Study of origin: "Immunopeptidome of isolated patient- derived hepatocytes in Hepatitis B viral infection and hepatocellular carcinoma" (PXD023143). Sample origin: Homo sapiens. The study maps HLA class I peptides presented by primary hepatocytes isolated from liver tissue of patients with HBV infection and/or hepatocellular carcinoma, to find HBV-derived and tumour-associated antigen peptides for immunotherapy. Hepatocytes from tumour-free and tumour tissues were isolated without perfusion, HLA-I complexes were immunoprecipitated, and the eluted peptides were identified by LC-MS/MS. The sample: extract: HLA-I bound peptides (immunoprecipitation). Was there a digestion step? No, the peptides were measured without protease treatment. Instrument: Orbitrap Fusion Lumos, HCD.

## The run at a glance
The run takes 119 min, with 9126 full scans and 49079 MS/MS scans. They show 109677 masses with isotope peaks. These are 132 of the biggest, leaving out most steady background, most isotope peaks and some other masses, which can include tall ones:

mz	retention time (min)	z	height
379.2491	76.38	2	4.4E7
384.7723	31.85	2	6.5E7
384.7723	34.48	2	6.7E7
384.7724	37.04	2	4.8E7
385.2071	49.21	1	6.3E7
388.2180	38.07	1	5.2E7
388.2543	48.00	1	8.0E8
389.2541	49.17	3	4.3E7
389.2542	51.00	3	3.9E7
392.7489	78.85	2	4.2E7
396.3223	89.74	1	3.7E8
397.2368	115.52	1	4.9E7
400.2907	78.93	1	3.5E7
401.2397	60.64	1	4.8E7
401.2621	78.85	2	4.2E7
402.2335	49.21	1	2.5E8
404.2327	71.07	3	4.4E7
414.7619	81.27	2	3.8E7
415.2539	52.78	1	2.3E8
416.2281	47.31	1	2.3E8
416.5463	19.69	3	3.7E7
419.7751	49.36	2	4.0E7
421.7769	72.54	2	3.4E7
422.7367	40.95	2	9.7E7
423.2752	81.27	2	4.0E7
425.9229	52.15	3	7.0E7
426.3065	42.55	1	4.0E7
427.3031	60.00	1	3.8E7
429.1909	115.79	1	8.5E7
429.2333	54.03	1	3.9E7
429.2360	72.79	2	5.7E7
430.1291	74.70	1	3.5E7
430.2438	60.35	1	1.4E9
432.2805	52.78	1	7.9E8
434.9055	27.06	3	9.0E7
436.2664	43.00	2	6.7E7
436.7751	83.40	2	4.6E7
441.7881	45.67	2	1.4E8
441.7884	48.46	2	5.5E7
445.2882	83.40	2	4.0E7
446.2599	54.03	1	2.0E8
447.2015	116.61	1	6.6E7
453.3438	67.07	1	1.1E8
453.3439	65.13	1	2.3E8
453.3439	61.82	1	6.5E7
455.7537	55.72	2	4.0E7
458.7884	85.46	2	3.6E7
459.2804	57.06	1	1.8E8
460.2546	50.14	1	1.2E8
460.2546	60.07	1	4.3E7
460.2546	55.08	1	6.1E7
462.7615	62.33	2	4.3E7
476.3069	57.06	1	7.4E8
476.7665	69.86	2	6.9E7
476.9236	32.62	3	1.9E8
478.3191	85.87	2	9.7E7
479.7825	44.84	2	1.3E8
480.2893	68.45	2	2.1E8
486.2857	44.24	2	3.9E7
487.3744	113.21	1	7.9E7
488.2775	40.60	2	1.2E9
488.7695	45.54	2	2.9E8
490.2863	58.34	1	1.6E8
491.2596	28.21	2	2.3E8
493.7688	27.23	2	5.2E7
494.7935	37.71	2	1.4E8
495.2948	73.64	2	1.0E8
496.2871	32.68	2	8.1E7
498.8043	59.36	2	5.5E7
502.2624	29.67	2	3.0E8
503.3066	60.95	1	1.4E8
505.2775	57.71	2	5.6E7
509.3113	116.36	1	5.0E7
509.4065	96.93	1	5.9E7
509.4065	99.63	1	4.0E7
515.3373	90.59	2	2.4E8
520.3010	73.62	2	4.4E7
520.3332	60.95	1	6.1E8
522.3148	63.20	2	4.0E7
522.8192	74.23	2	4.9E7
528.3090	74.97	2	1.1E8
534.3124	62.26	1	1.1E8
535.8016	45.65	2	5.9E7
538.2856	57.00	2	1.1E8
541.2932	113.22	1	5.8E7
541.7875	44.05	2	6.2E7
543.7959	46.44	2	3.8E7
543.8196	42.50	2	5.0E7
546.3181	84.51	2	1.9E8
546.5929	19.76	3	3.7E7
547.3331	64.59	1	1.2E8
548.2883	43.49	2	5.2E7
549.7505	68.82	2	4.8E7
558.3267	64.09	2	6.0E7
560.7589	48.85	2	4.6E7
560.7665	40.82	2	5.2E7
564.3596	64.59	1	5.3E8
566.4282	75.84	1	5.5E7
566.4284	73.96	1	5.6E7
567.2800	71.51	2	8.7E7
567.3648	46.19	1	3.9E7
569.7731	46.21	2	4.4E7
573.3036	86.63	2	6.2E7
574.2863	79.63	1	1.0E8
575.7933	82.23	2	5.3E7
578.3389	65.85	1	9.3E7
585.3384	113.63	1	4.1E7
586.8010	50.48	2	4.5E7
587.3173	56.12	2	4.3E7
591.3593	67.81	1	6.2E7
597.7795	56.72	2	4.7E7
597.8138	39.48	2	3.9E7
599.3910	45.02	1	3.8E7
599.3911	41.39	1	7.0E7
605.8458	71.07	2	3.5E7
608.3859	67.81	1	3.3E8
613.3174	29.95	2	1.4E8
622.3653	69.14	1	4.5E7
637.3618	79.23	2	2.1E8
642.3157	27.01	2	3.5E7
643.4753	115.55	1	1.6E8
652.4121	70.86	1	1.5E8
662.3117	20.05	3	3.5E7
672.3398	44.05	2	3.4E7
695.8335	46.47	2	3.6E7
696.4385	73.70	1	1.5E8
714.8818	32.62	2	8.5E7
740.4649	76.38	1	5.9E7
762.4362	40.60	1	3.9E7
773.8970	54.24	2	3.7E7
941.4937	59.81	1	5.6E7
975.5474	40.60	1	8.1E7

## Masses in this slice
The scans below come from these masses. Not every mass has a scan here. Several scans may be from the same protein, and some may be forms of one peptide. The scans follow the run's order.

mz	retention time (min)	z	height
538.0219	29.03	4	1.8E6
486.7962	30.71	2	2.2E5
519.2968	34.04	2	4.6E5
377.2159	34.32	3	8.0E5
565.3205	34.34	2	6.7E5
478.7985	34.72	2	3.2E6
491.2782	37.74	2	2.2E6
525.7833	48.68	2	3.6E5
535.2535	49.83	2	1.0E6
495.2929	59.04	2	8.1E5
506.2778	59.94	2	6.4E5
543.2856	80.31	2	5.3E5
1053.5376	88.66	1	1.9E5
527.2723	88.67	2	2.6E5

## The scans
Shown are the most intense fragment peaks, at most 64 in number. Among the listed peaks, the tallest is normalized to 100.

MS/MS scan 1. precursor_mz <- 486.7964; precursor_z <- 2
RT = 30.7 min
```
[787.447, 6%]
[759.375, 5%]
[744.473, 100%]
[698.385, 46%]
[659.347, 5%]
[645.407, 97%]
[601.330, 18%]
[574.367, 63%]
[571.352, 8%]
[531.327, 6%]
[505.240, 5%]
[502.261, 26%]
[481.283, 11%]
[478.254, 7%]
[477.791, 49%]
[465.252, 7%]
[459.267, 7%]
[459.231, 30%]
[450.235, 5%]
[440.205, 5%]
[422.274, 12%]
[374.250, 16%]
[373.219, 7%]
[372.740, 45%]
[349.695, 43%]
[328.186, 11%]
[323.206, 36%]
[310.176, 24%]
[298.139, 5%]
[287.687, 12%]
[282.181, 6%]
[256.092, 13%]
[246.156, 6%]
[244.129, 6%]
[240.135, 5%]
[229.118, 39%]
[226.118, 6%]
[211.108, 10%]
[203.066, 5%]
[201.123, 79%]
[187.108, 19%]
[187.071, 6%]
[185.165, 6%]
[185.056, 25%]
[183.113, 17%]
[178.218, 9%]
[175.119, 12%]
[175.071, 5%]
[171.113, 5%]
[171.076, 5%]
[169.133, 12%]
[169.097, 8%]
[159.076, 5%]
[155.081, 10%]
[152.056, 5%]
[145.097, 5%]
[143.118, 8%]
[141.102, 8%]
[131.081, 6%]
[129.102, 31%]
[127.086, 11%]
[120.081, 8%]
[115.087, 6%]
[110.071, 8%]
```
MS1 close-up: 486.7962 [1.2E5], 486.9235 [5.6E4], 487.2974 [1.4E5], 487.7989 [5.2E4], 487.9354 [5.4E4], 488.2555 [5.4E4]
Assigned peaks:
* 175.119 = y1
* 246.156 = y2
* 374.250 = y3
* 574.367 = y5
* 287.687 = y5^2+
* 645.407 = y6
* 323.206 = y6^2+
* 744.473 = y7
* 372.740 = y7^2+
* 422.274 = y8^2+
* 229.118 = b2
* 328.186 = b3
* 211.108 = b2-18
* 310.176 = b3-18
* 201.123 = a2
* 477.791 = prec-18^2+
* 131.081 = internal-AS-28
* 143.118 = internal-VA-28
* 159.076 = internal-AS
* 171.113 = internal-VA
Call: EVVASIKAR
Match confidence: 99%
Likely also present: DSAPVETPR (2+, m/z 486.24): b2 203.066, y3 373.219, y4 502.261, y5 601.330, y6 698.385

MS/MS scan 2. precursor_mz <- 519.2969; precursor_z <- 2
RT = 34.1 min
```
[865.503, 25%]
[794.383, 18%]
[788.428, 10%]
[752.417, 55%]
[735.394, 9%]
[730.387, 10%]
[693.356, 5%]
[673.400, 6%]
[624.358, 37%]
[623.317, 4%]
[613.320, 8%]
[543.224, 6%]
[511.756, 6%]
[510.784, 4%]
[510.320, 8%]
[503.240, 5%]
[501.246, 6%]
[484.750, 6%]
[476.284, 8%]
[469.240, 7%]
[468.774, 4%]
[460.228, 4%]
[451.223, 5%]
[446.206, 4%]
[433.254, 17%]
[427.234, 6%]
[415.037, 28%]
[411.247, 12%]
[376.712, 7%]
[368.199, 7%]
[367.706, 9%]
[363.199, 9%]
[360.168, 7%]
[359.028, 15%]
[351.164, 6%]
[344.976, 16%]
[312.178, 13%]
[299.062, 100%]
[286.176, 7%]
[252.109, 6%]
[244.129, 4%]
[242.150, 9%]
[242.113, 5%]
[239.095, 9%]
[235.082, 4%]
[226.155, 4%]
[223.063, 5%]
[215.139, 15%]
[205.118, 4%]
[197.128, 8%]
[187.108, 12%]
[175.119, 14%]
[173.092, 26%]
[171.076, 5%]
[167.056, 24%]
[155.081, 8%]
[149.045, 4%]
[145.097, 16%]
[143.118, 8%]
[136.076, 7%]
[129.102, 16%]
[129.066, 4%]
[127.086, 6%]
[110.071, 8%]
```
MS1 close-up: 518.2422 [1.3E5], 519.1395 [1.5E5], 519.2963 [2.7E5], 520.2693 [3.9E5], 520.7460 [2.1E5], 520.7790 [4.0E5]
Assigned peaks:
* 175.119 = y1
* 312.178 = y2
* 411.247 = y3
* 510.320 = y4
* 624.358 = y5
* 752.417 = y6
* 376.712 = y6^2+
* 865.503 = y7
* 433.254 = y7^2+
* 468.774 = y8^2+
* 173.092 = b2
* 286.176 = b3
* 735.394 = y6-17
* 368.199 = y6-17^2+
* 155.081 = b2-18
* 145.097 = a2
* 510.784 = prec-17^2+
* 110.071 = imm. H
Call: TAIQNVVHR
Match confidence: 99%

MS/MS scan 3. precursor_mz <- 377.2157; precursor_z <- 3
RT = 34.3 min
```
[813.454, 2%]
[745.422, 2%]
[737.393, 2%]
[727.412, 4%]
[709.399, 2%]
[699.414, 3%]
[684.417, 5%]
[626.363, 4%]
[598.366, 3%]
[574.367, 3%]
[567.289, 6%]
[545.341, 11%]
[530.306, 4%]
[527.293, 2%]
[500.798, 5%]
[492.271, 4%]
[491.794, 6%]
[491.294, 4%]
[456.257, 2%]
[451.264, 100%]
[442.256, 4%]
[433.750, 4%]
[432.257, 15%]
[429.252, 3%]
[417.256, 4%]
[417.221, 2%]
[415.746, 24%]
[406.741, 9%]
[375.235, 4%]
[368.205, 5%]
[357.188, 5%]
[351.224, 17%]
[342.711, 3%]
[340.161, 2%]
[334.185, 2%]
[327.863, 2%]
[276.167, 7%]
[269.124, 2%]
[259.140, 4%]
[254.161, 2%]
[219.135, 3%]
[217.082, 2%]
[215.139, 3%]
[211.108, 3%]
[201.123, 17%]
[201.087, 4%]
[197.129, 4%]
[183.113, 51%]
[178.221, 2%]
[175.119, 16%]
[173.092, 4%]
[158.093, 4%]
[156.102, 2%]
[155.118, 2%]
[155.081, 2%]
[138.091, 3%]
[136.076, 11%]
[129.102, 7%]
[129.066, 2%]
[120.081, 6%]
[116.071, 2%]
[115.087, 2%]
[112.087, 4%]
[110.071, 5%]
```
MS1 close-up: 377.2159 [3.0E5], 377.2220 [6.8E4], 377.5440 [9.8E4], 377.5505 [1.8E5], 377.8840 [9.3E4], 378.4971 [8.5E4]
Assigned peaks:
* 175.119 = y1
* 276.167 = y2
* 375.235 = y3
* 432.257 = y4
* 545.341 = y5
* 351.224 = y6^2+
* 415.746 = y7^2+
* 451.264 = y8^2+
* 500.798 = y9^2+
* 158.093 = y1-17
* 259.140 = y2-17
* 684.417 = y6-17
* 342.711 = y6-17^2+
* 813.454 = y7-17
* 406.741 = y7-18^2+
* 442.256 = y8-18^2+
* 491.794 = y9-18^2+
* 211.108 = b2-18
* 567.289 = b5-18
* 737.393 = b7-18
* 201.123 = a2
* 173.092 = internal-AE-28
* 201.087 = internal-AE
* 357.188 = internal-AER
* 456.257 = internal-VAER
* 112.087 = imm. R-17
Call: EVAERLGVTR
Match confidence: 99%

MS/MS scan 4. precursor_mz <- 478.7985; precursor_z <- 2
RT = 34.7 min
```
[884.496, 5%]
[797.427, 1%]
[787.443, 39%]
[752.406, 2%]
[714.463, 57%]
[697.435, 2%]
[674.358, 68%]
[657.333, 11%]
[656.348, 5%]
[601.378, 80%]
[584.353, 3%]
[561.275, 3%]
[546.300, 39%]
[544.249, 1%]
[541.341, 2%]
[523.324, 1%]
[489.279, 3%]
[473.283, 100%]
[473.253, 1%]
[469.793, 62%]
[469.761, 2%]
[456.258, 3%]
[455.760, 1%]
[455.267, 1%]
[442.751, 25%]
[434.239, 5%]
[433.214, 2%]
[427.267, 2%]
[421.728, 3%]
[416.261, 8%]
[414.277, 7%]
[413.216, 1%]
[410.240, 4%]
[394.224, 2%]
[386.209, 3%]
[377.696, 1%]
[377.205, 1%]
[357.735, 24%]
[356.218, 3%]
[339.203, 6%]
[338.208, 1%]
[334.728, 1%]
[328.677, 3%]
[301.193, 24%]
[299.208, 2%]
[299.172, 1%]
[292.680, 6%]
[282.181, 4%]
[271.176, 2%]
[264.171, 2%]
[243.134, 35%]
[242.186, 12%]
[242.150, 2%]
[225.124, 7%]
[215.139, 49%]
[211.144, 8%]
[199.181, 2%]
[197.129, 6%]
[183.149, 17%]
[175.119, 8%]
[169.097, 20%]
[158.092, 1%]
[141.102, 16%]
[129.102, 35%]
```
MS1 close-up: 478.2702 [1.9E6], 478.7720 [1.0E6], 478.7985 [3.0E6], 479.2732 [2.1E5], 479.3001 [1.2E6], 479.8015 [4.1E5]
Assigned peaks:
* 175.119 = y1
* 416.261 = y4
* 473.283 = y5
* 601.378 = y6
* 301.193 = y6^2+
* 714.463 = y7
* 357.735 = y7^2+
* 414.277 = y8^2+
* 243.134 = b2
* 356.218 = b3
* 158.092 = y1-17
* 456.258 = y5-17
* 584.353 = y6-17
* 292.680 = y6-17^2+
* 697.435 = y7-17
* 225.124 = b2-18
* 338.208 = b3-18
* 523.324 = b5-18
* 215.139 = a2
* 469.793 = prec-18^2+
* 242.150 = internal-GAL
* 242.186 = internal-IK
* 299.172 = internal-GGAL
* 299.208 = internal-IKG
Call: EIIKGGALR
Match confidence: 99%
Likely also present: APIQGSRNL (2+, m/z 478.27): b2 169.097, b3 282.181, b4 410.240, y4 489.279, y5 546.300, y6 674.358, y7 787.443, y8 884.496

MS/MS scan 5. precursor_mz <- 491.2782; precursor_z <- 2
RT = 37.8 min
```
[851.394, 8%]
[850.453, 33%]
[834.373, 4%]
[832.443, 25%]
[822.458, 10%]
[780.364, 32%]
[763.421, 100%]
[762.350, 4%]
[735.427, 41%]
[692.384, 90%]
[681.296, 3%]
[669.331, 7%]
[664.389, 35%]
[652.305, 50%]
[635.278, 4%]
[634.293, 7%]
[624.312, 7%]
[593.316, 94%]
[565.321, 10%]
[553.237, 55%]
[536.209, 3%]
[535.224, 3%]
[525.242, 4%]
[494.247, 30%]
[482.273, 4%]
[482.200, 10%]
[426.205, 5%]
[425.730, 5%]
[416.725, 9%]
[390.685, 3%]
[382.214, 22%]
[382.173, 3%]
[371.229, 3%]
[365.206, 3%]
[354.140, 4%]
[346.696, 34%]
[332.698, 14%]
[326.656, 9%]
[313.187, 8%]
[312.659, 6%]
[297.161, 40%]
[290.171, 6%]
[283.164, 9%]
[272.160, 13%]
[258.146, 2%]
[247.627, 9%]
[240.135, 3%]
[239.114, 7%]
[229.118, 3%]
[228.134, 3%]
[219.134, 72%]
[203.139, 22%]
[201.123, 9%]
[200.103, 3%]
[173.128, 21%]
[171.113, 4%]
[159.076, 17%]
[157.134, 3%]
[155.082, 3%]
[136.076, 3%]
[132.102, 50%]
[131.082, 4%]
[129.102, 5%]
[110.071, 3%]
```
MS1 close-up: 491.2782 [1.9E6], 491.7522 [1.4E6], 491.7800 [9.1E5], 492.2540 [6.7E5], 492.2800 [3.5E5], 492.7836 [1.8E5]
Assigned peaks:
* 132.102 = y1
* 219.134 = y2
* 290.171 = y3
* 365.206 = b3
* 494.247 = b4
* 247.627 = b4^2+
* 593.316 = b5
* 297.161 = b5^2+
* 692.384 = b6
* 346.696 = b6^2+
* 763.421 = b7
* 382.214 = b7^2+
* 850.453 = b8
* 425.730 = b8^2+
* 201.123 = y2-18
* 272.160 = y3-18
* 371.229 = y4-18
* 239.114 = b4-17^2+
* 832.443 = b8-18
* 416.725 = b8-18^2+
* 565.321 = a5
* 664.389 = a6
* 735.427 = a7
* 822.458 = a8
* 482.273 = prec-18^2+
* 131.082 = internal-AS-28
* 159.076 = internal-AS
* 171.113 = internal-VA
* 229.118 = internal-EV
* 240.135 = internal-VAS-18
* 258.146 = internal-VAS
* 110.071 = imm. H
Call: RHAEVVASI
Match confidence: 99%
Likely also present: THDQAVQAL (2+, m/z 491.75): y2 203.139, b3 354.140, b4 482.200, b5 553.237, b6 652.305, b7 780.364

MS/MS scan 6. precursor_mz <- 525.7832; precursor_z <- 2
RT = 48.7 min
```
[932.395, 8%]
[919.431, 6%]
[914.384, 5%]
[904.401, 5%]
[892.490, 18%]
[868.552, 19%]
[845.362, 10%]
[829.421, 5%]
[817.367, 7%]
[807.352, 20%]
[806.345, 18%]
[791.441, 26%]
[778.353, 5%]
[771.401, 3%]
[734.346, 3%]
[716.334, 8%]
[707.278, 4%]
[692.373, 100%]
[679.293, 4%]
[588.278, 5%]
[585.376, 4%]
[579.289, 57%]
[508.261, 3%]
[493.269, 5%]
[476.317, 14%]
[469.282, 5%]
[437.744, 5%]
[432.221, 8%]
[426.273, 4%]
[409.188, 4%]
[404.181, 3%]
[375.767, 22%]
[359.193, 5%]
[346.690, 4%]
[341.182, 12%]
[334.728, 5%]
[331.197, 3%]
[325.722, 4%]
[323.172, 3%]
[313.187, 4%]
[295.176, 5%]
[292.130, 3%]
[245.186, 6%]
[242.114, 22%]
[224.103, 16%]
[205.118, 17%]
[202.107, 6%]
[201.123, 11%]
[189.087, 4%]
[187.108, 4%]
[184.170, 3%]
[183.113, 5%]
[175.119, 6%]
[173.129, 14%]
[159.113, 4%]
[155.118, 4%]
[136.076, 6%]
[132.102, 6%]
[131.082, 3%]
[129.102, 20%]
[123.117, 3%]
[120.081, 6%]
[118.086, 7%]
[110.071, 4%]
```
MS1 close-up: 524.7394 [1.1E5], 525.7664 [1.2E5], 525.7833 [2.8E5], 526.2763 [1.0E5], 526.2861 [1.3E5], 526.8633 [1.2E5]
Assigned peaks:
* 175.119 = y1
* 432.221 = y3
* 579.289 = y4
* 692.373 = y5
* 346.690 = y5^2+
* 791.441 = y6
* 892.490 = y7
* 359.193 = b4
* 437.744 = y7-18^2+
* 242.114 = b3-18
* 341.182 = b4-18
* 131.082 = a2
* 331.197 = a4
* 173.129 = internal-TV-28
* 183.113 = internal-TV-18
* 201.123 = internal-TV
* 120.081 = imm. F
Call: GTTVIFQER
Match confidence: 99%

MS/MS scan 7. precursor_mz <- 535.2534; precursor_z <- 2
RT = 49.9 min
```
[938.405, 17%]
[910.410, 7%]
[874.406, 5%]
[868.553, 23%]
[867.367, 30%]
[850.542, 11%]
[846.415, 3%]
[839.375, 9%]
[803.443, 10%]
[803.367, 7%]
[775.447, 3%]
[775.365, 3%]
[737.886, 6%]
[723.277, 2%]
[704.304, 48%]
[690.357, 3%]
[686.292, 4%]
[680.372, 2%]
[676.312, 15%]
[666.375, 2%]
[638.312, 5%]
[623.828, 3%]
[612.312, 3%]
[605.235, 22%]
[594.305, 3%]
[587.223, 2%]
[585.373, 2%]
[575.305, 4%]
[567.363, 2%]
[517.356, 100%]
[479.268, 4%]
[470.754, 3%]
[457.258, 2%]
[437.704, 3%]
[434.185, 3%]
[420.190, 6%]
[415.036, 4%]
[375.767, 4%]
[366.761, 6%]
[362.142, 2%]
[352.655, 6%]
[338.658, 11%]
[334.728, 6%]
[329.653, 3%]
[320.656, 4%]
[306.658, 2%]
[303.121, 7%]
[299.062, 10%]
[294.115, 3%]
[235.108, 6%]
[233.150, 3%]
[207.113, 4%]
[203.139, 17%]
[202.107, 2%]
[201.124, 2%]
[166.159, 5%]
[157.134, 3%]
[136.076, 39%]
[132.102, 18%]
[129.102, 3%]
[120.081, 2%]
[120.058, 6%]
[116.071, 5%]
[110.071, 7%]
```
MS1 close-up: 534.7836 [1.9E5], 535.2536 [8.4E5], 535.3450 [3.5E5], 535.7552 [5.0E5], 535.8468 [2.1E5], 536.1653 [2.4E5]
Assigned peaks:
* 132.102 = y1
* 203.139 = y2
* 612.312 = y5
* 605.235 = b5
* 303.121 = b5^2+
* 704.304 = b6
* 352.655 = b6^2+
* 867.367 = b7
* 434.185 = b7^2+
* 938.405 = b8
* 587.223 = b5-18
* 294.115 = b5-18^2+
* 686.292 = b6-18
* 803.367 = b7-64
* 874.406 = b8-64
* 676.312 = a6
* 839.375 = a7
* 910.410 = a8
* 136.076 = imm. Y
Call: ERDGM(ox)VYAL
Match confidence: 99%

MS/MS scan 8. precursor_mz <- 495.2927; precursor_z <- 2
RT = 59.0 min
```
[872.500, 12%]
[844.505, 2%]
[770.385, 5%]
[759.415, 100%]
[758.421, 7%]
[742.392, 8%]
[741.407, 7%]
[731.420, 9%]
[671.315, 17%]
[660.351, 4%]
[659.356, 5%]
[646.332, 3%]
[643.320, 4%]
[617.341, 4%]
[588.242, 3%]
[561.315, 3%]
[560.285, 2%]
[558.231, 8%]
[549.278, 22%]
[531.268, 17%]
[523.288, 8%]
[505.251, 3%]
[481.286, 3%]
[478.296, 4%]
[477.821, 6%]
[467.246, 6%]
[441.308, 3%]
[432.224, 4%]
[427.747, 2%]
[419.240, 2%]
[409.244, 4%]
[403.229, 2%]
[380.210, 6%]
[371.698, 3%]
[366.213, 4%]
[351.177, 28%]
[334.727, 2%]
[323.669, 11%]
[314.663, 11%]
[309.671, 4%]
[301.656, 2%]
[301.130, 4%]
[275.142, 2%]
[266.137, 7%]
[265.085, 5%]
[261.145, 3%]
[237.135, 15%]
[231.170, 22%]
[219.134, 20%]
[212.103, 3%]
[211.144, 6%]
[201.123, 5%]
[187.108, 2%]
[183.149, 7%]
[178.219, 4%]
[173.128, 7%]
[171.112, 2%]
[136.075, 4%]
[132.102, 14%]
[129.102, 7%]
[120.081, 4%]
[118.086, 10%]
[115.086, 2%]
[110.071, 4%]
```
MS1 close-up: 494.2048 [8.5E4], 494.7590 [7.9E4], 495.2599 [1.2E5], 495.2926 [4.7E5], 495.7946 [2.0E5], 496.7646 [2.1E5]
Assigned peaks:
* 118.086 = y1
* 231.170 = y2
* 441.308 = y4
* 237.135 = b2
* 351.177 = b3
* 549.278 = b5
* 275.142 = b5^2+
* 646.332 = b6
* 323.669 = b6^2+
* 759.415 = b7
* 380.210 = b7^2+
* 872.500 = b8
* 531.268 = b5-18
* 266.137 = b5-18^2+
* 314.663 = b6-18^2+
* 741.407 = b7-18
* 742.392 = b7-17
* 371.698 = b7-17^2+
* 427.747 = b8-18^2+
* 731.420 = a7
* 844.505 = a8
* 183.149 = internal-PL-28
* 211.144 = internal-PL
* 212.103 = internal-NP
* 409.244 = internal-PTPL
* 110.071 = imm. H
Call: VHNPTPLIV
Match confidence: 99%

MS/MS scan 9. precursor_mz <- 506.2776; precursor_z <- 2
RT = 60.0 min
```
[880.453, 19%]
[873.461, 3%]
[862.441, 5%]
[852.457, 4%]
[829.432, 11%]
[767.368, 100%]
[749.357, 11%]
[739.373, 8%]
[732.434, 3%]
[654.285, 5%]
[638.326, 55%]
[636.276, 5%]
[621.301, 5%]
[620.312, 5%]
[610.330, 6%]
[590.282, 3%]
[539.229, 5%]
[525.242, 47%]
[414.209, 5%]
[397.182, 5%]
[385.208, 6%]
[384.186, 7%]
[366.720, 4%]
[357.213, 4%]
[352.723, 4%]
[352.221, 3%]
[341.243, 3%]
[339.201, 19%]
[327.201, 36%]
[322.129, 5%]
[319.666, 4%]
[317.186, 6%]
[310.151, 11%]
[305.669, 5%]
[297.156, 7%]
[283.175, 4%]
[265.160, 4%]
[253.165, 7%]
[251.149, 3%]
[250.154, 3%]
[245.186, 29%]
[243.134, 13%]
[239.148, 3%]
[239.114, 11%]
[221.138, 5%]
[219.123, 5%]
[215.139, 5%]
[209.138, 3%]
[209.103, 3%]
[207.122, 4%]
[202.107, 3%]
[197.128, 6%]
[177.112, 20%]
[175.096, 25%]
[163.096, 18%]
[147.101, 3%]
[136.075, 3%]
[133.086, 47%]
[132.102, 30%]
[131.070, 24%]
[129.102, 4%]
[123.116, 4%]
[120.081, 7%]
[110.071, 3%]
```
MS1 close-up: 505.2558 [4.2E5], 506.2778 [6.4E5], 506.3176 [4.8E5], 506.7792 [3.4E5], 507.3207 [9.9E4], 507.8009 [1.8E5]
Assigned peaks:
* 132.102 = y1
* 245.186 = y2
* 239.114 = b2
* 310.151 = b3
* 397.182 = b4
* 525.242 = b5
* 638.326 = b6
* 319.666 = b6^2+
* 767.368 = b7
* 384.186 = b7^2+
* 880.453 = b8
* 620.312 = b6-18
* 621.301 = b6-17
* 749.357 = b7-18
* 862.441 = b8-18
* 610.330 = a6
* 739.373 = a7
* 852.457 = a8
* 209.103 = internal-HA
* 215.139 = internal-IE-28
* 243.134 = internal-IE
* 110.071 = imm. H
Call: THASQIELL
Match confidence: 99%

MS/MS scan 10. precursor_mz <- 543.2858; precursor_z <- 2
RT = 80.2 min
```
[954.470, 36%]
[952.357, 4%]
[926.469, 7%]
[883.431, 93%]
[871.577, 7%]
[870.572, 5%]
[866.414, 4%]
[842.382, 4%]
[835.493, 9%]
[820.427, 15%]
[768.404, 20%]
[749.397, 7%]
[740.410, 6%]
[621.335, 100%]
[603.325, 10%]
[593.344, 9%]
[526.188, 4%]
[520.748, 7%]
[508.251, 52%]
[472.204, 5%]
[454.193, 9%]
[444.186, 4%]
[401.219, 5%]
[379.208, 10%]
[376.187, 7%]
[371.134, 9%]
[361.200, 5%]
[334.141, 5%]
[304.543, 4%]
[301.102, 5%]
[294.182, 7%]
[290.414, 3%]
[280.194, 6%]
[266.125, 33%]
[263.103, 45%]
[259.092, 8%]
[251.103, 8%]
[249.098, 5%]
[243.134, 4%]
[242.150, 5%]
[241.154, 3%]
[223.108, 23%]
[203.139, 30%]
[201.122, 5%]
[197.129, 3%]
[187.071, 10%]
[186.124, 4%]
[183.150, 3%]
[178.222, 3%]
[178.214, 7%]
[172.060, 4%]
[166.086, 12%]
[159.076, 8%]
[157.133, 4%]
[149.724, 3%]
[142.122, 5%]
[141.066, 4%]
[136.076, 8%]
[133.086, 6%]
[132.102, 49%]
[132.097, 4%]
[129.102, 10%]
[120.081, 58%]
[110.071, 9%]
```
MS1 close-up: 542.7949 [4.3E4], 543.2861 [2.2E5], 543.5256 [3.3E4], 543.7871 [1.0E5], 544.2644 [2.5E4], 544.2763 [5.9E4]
Assigned peaks:
* 132.102 = y1
* 203.139 = y2
* 266.125 = b2
* 379.208 = b3
* 508.251 = b4
* 621.335 = b5
* 768.404 = b6
* 883.431 = b7
* 954.470 = b8
* 249.098 = b2-17
* 361.200 = b3-18
* 603.325 = b5-18
* 593.344 = a5
* 740.410 = a6
* 926.469 = a8
* 159.076 = internal-DA-28
* 187.071 = internal-DA
* 242.150 = internal-QL
* 243.134 = internal-LE
* 263.103 = internal-FD
* 334.141 = internal-FDA
* 376.187 = internal-IFD
* 110.071 = imm. H
* 120.081 = imm. F
Call: HQLEIFDAL
Match confidence: 99%

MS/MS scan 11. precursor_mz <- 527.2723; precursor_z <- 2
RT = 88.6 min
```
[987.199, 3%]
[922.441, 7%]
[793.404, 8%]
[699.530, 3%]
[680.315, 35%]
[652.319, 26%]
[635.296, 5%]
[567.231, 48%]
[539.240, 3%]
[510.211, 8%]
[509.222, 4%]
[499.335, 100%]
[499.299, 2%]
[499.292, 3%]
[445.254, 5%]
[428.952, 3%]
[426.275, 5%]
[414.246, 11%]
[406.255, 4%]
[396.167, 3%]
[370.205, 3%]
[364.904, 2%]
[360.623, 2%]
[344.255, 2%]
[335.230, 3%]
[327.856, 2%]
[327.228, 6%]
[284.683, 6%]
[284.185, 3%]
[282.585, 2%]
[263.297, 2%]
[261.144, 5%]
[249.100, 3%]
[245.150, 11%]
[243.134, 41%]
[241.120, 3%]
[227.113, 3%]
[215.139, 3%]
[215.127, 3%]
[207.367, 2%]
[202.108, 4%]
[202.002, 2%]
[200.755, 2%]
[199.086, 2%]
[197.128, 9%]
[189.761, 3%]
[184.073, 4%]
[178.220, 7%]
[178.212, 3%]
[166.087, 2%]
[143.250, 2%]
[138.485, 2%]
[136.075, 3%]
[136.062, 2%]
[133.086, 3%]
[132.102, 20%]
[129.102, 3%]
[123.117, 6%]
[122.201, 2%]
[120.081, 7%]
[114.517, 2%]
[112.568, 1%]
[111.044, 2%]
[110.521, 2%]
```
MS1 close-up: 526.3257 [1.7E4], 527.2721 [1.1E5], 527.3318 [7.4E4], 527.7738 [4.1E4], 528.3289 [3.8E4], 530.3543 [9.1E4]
Assigned peaks:
* 132.102 = y1
* 261.144 = y2
* 249.100 = b2
* 396.167 = b3
* 510.211 = b4
* 567.231 = b5
* 680.315 = b6
* 793.404 = b7
* 922.441 = b8
* 243.134 = y2-18
* 539.240 = a5
* 652.319 = a6
* 120.081 = imm. F
Call: (pyro)-QHFNGLLEI
Match confidence: 99%

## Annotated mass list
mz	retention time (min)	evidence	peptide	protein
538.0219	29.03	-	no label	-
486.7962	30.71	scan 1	EVVASIKAR	NHERF2
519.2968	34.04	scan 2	TAIQNVVHR	ITGAX
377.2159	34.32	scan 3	EVAERLGVTR	MACF1
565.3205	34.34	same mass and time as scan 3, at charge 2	EVAERLGVTR	MACF1
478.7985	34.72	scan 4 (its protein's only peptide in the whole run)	EIIKGGALR	HSD11B1 (rests on one peptide)
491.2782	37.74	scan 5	RHAEVVASI	NHERF2
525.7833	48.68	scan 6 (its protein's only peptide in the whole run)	GTTVIFQER	RMDN2 (rests on one peptide)
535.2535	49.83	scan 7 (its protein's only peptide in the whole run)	ERDGM(ox)VYAL	KLHDC8B (rests on one peptide)
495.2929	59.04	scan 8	VHNPTPLIV	ITGAX
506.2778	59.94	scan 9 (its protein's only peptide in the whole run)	THASQIELL	MAD2L1BP (rests on one peptide)
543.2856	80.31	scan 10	HQLEIFDAL	MACF1
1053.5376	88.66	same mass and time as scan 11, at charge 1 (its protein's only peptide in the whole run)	(pyro)-QHFNGLLEI	TNPO3 (rests on one peptide)
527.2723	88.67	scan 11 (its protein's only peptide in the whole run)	(pyro)-QHFNGLLEI	TNPO3 (rests on one peptide)

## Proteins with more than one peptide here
- Scans 1 and 5: 2 peptides of Na(+)/H(+) exchange regulatory cofactor NHE-RF2 (NHERF2, Q15599). These scans cover residues 208-219 of its 337 residues.
- Scans 2 and 8: 2 peptides of Integrin alpha-X (ITGAX, P20702). These scans cover residues 230-238 and 1102-1110 of its 1163 residues.
- Scans 3 and 10: 2 peptides of Microtubule-actin cross-linking factor 1, isoforms 1/2/3/4/5 (MACF1, Q9UPN3). These scans cover residues 260-269 and 5036-5044 of its 7388 residues.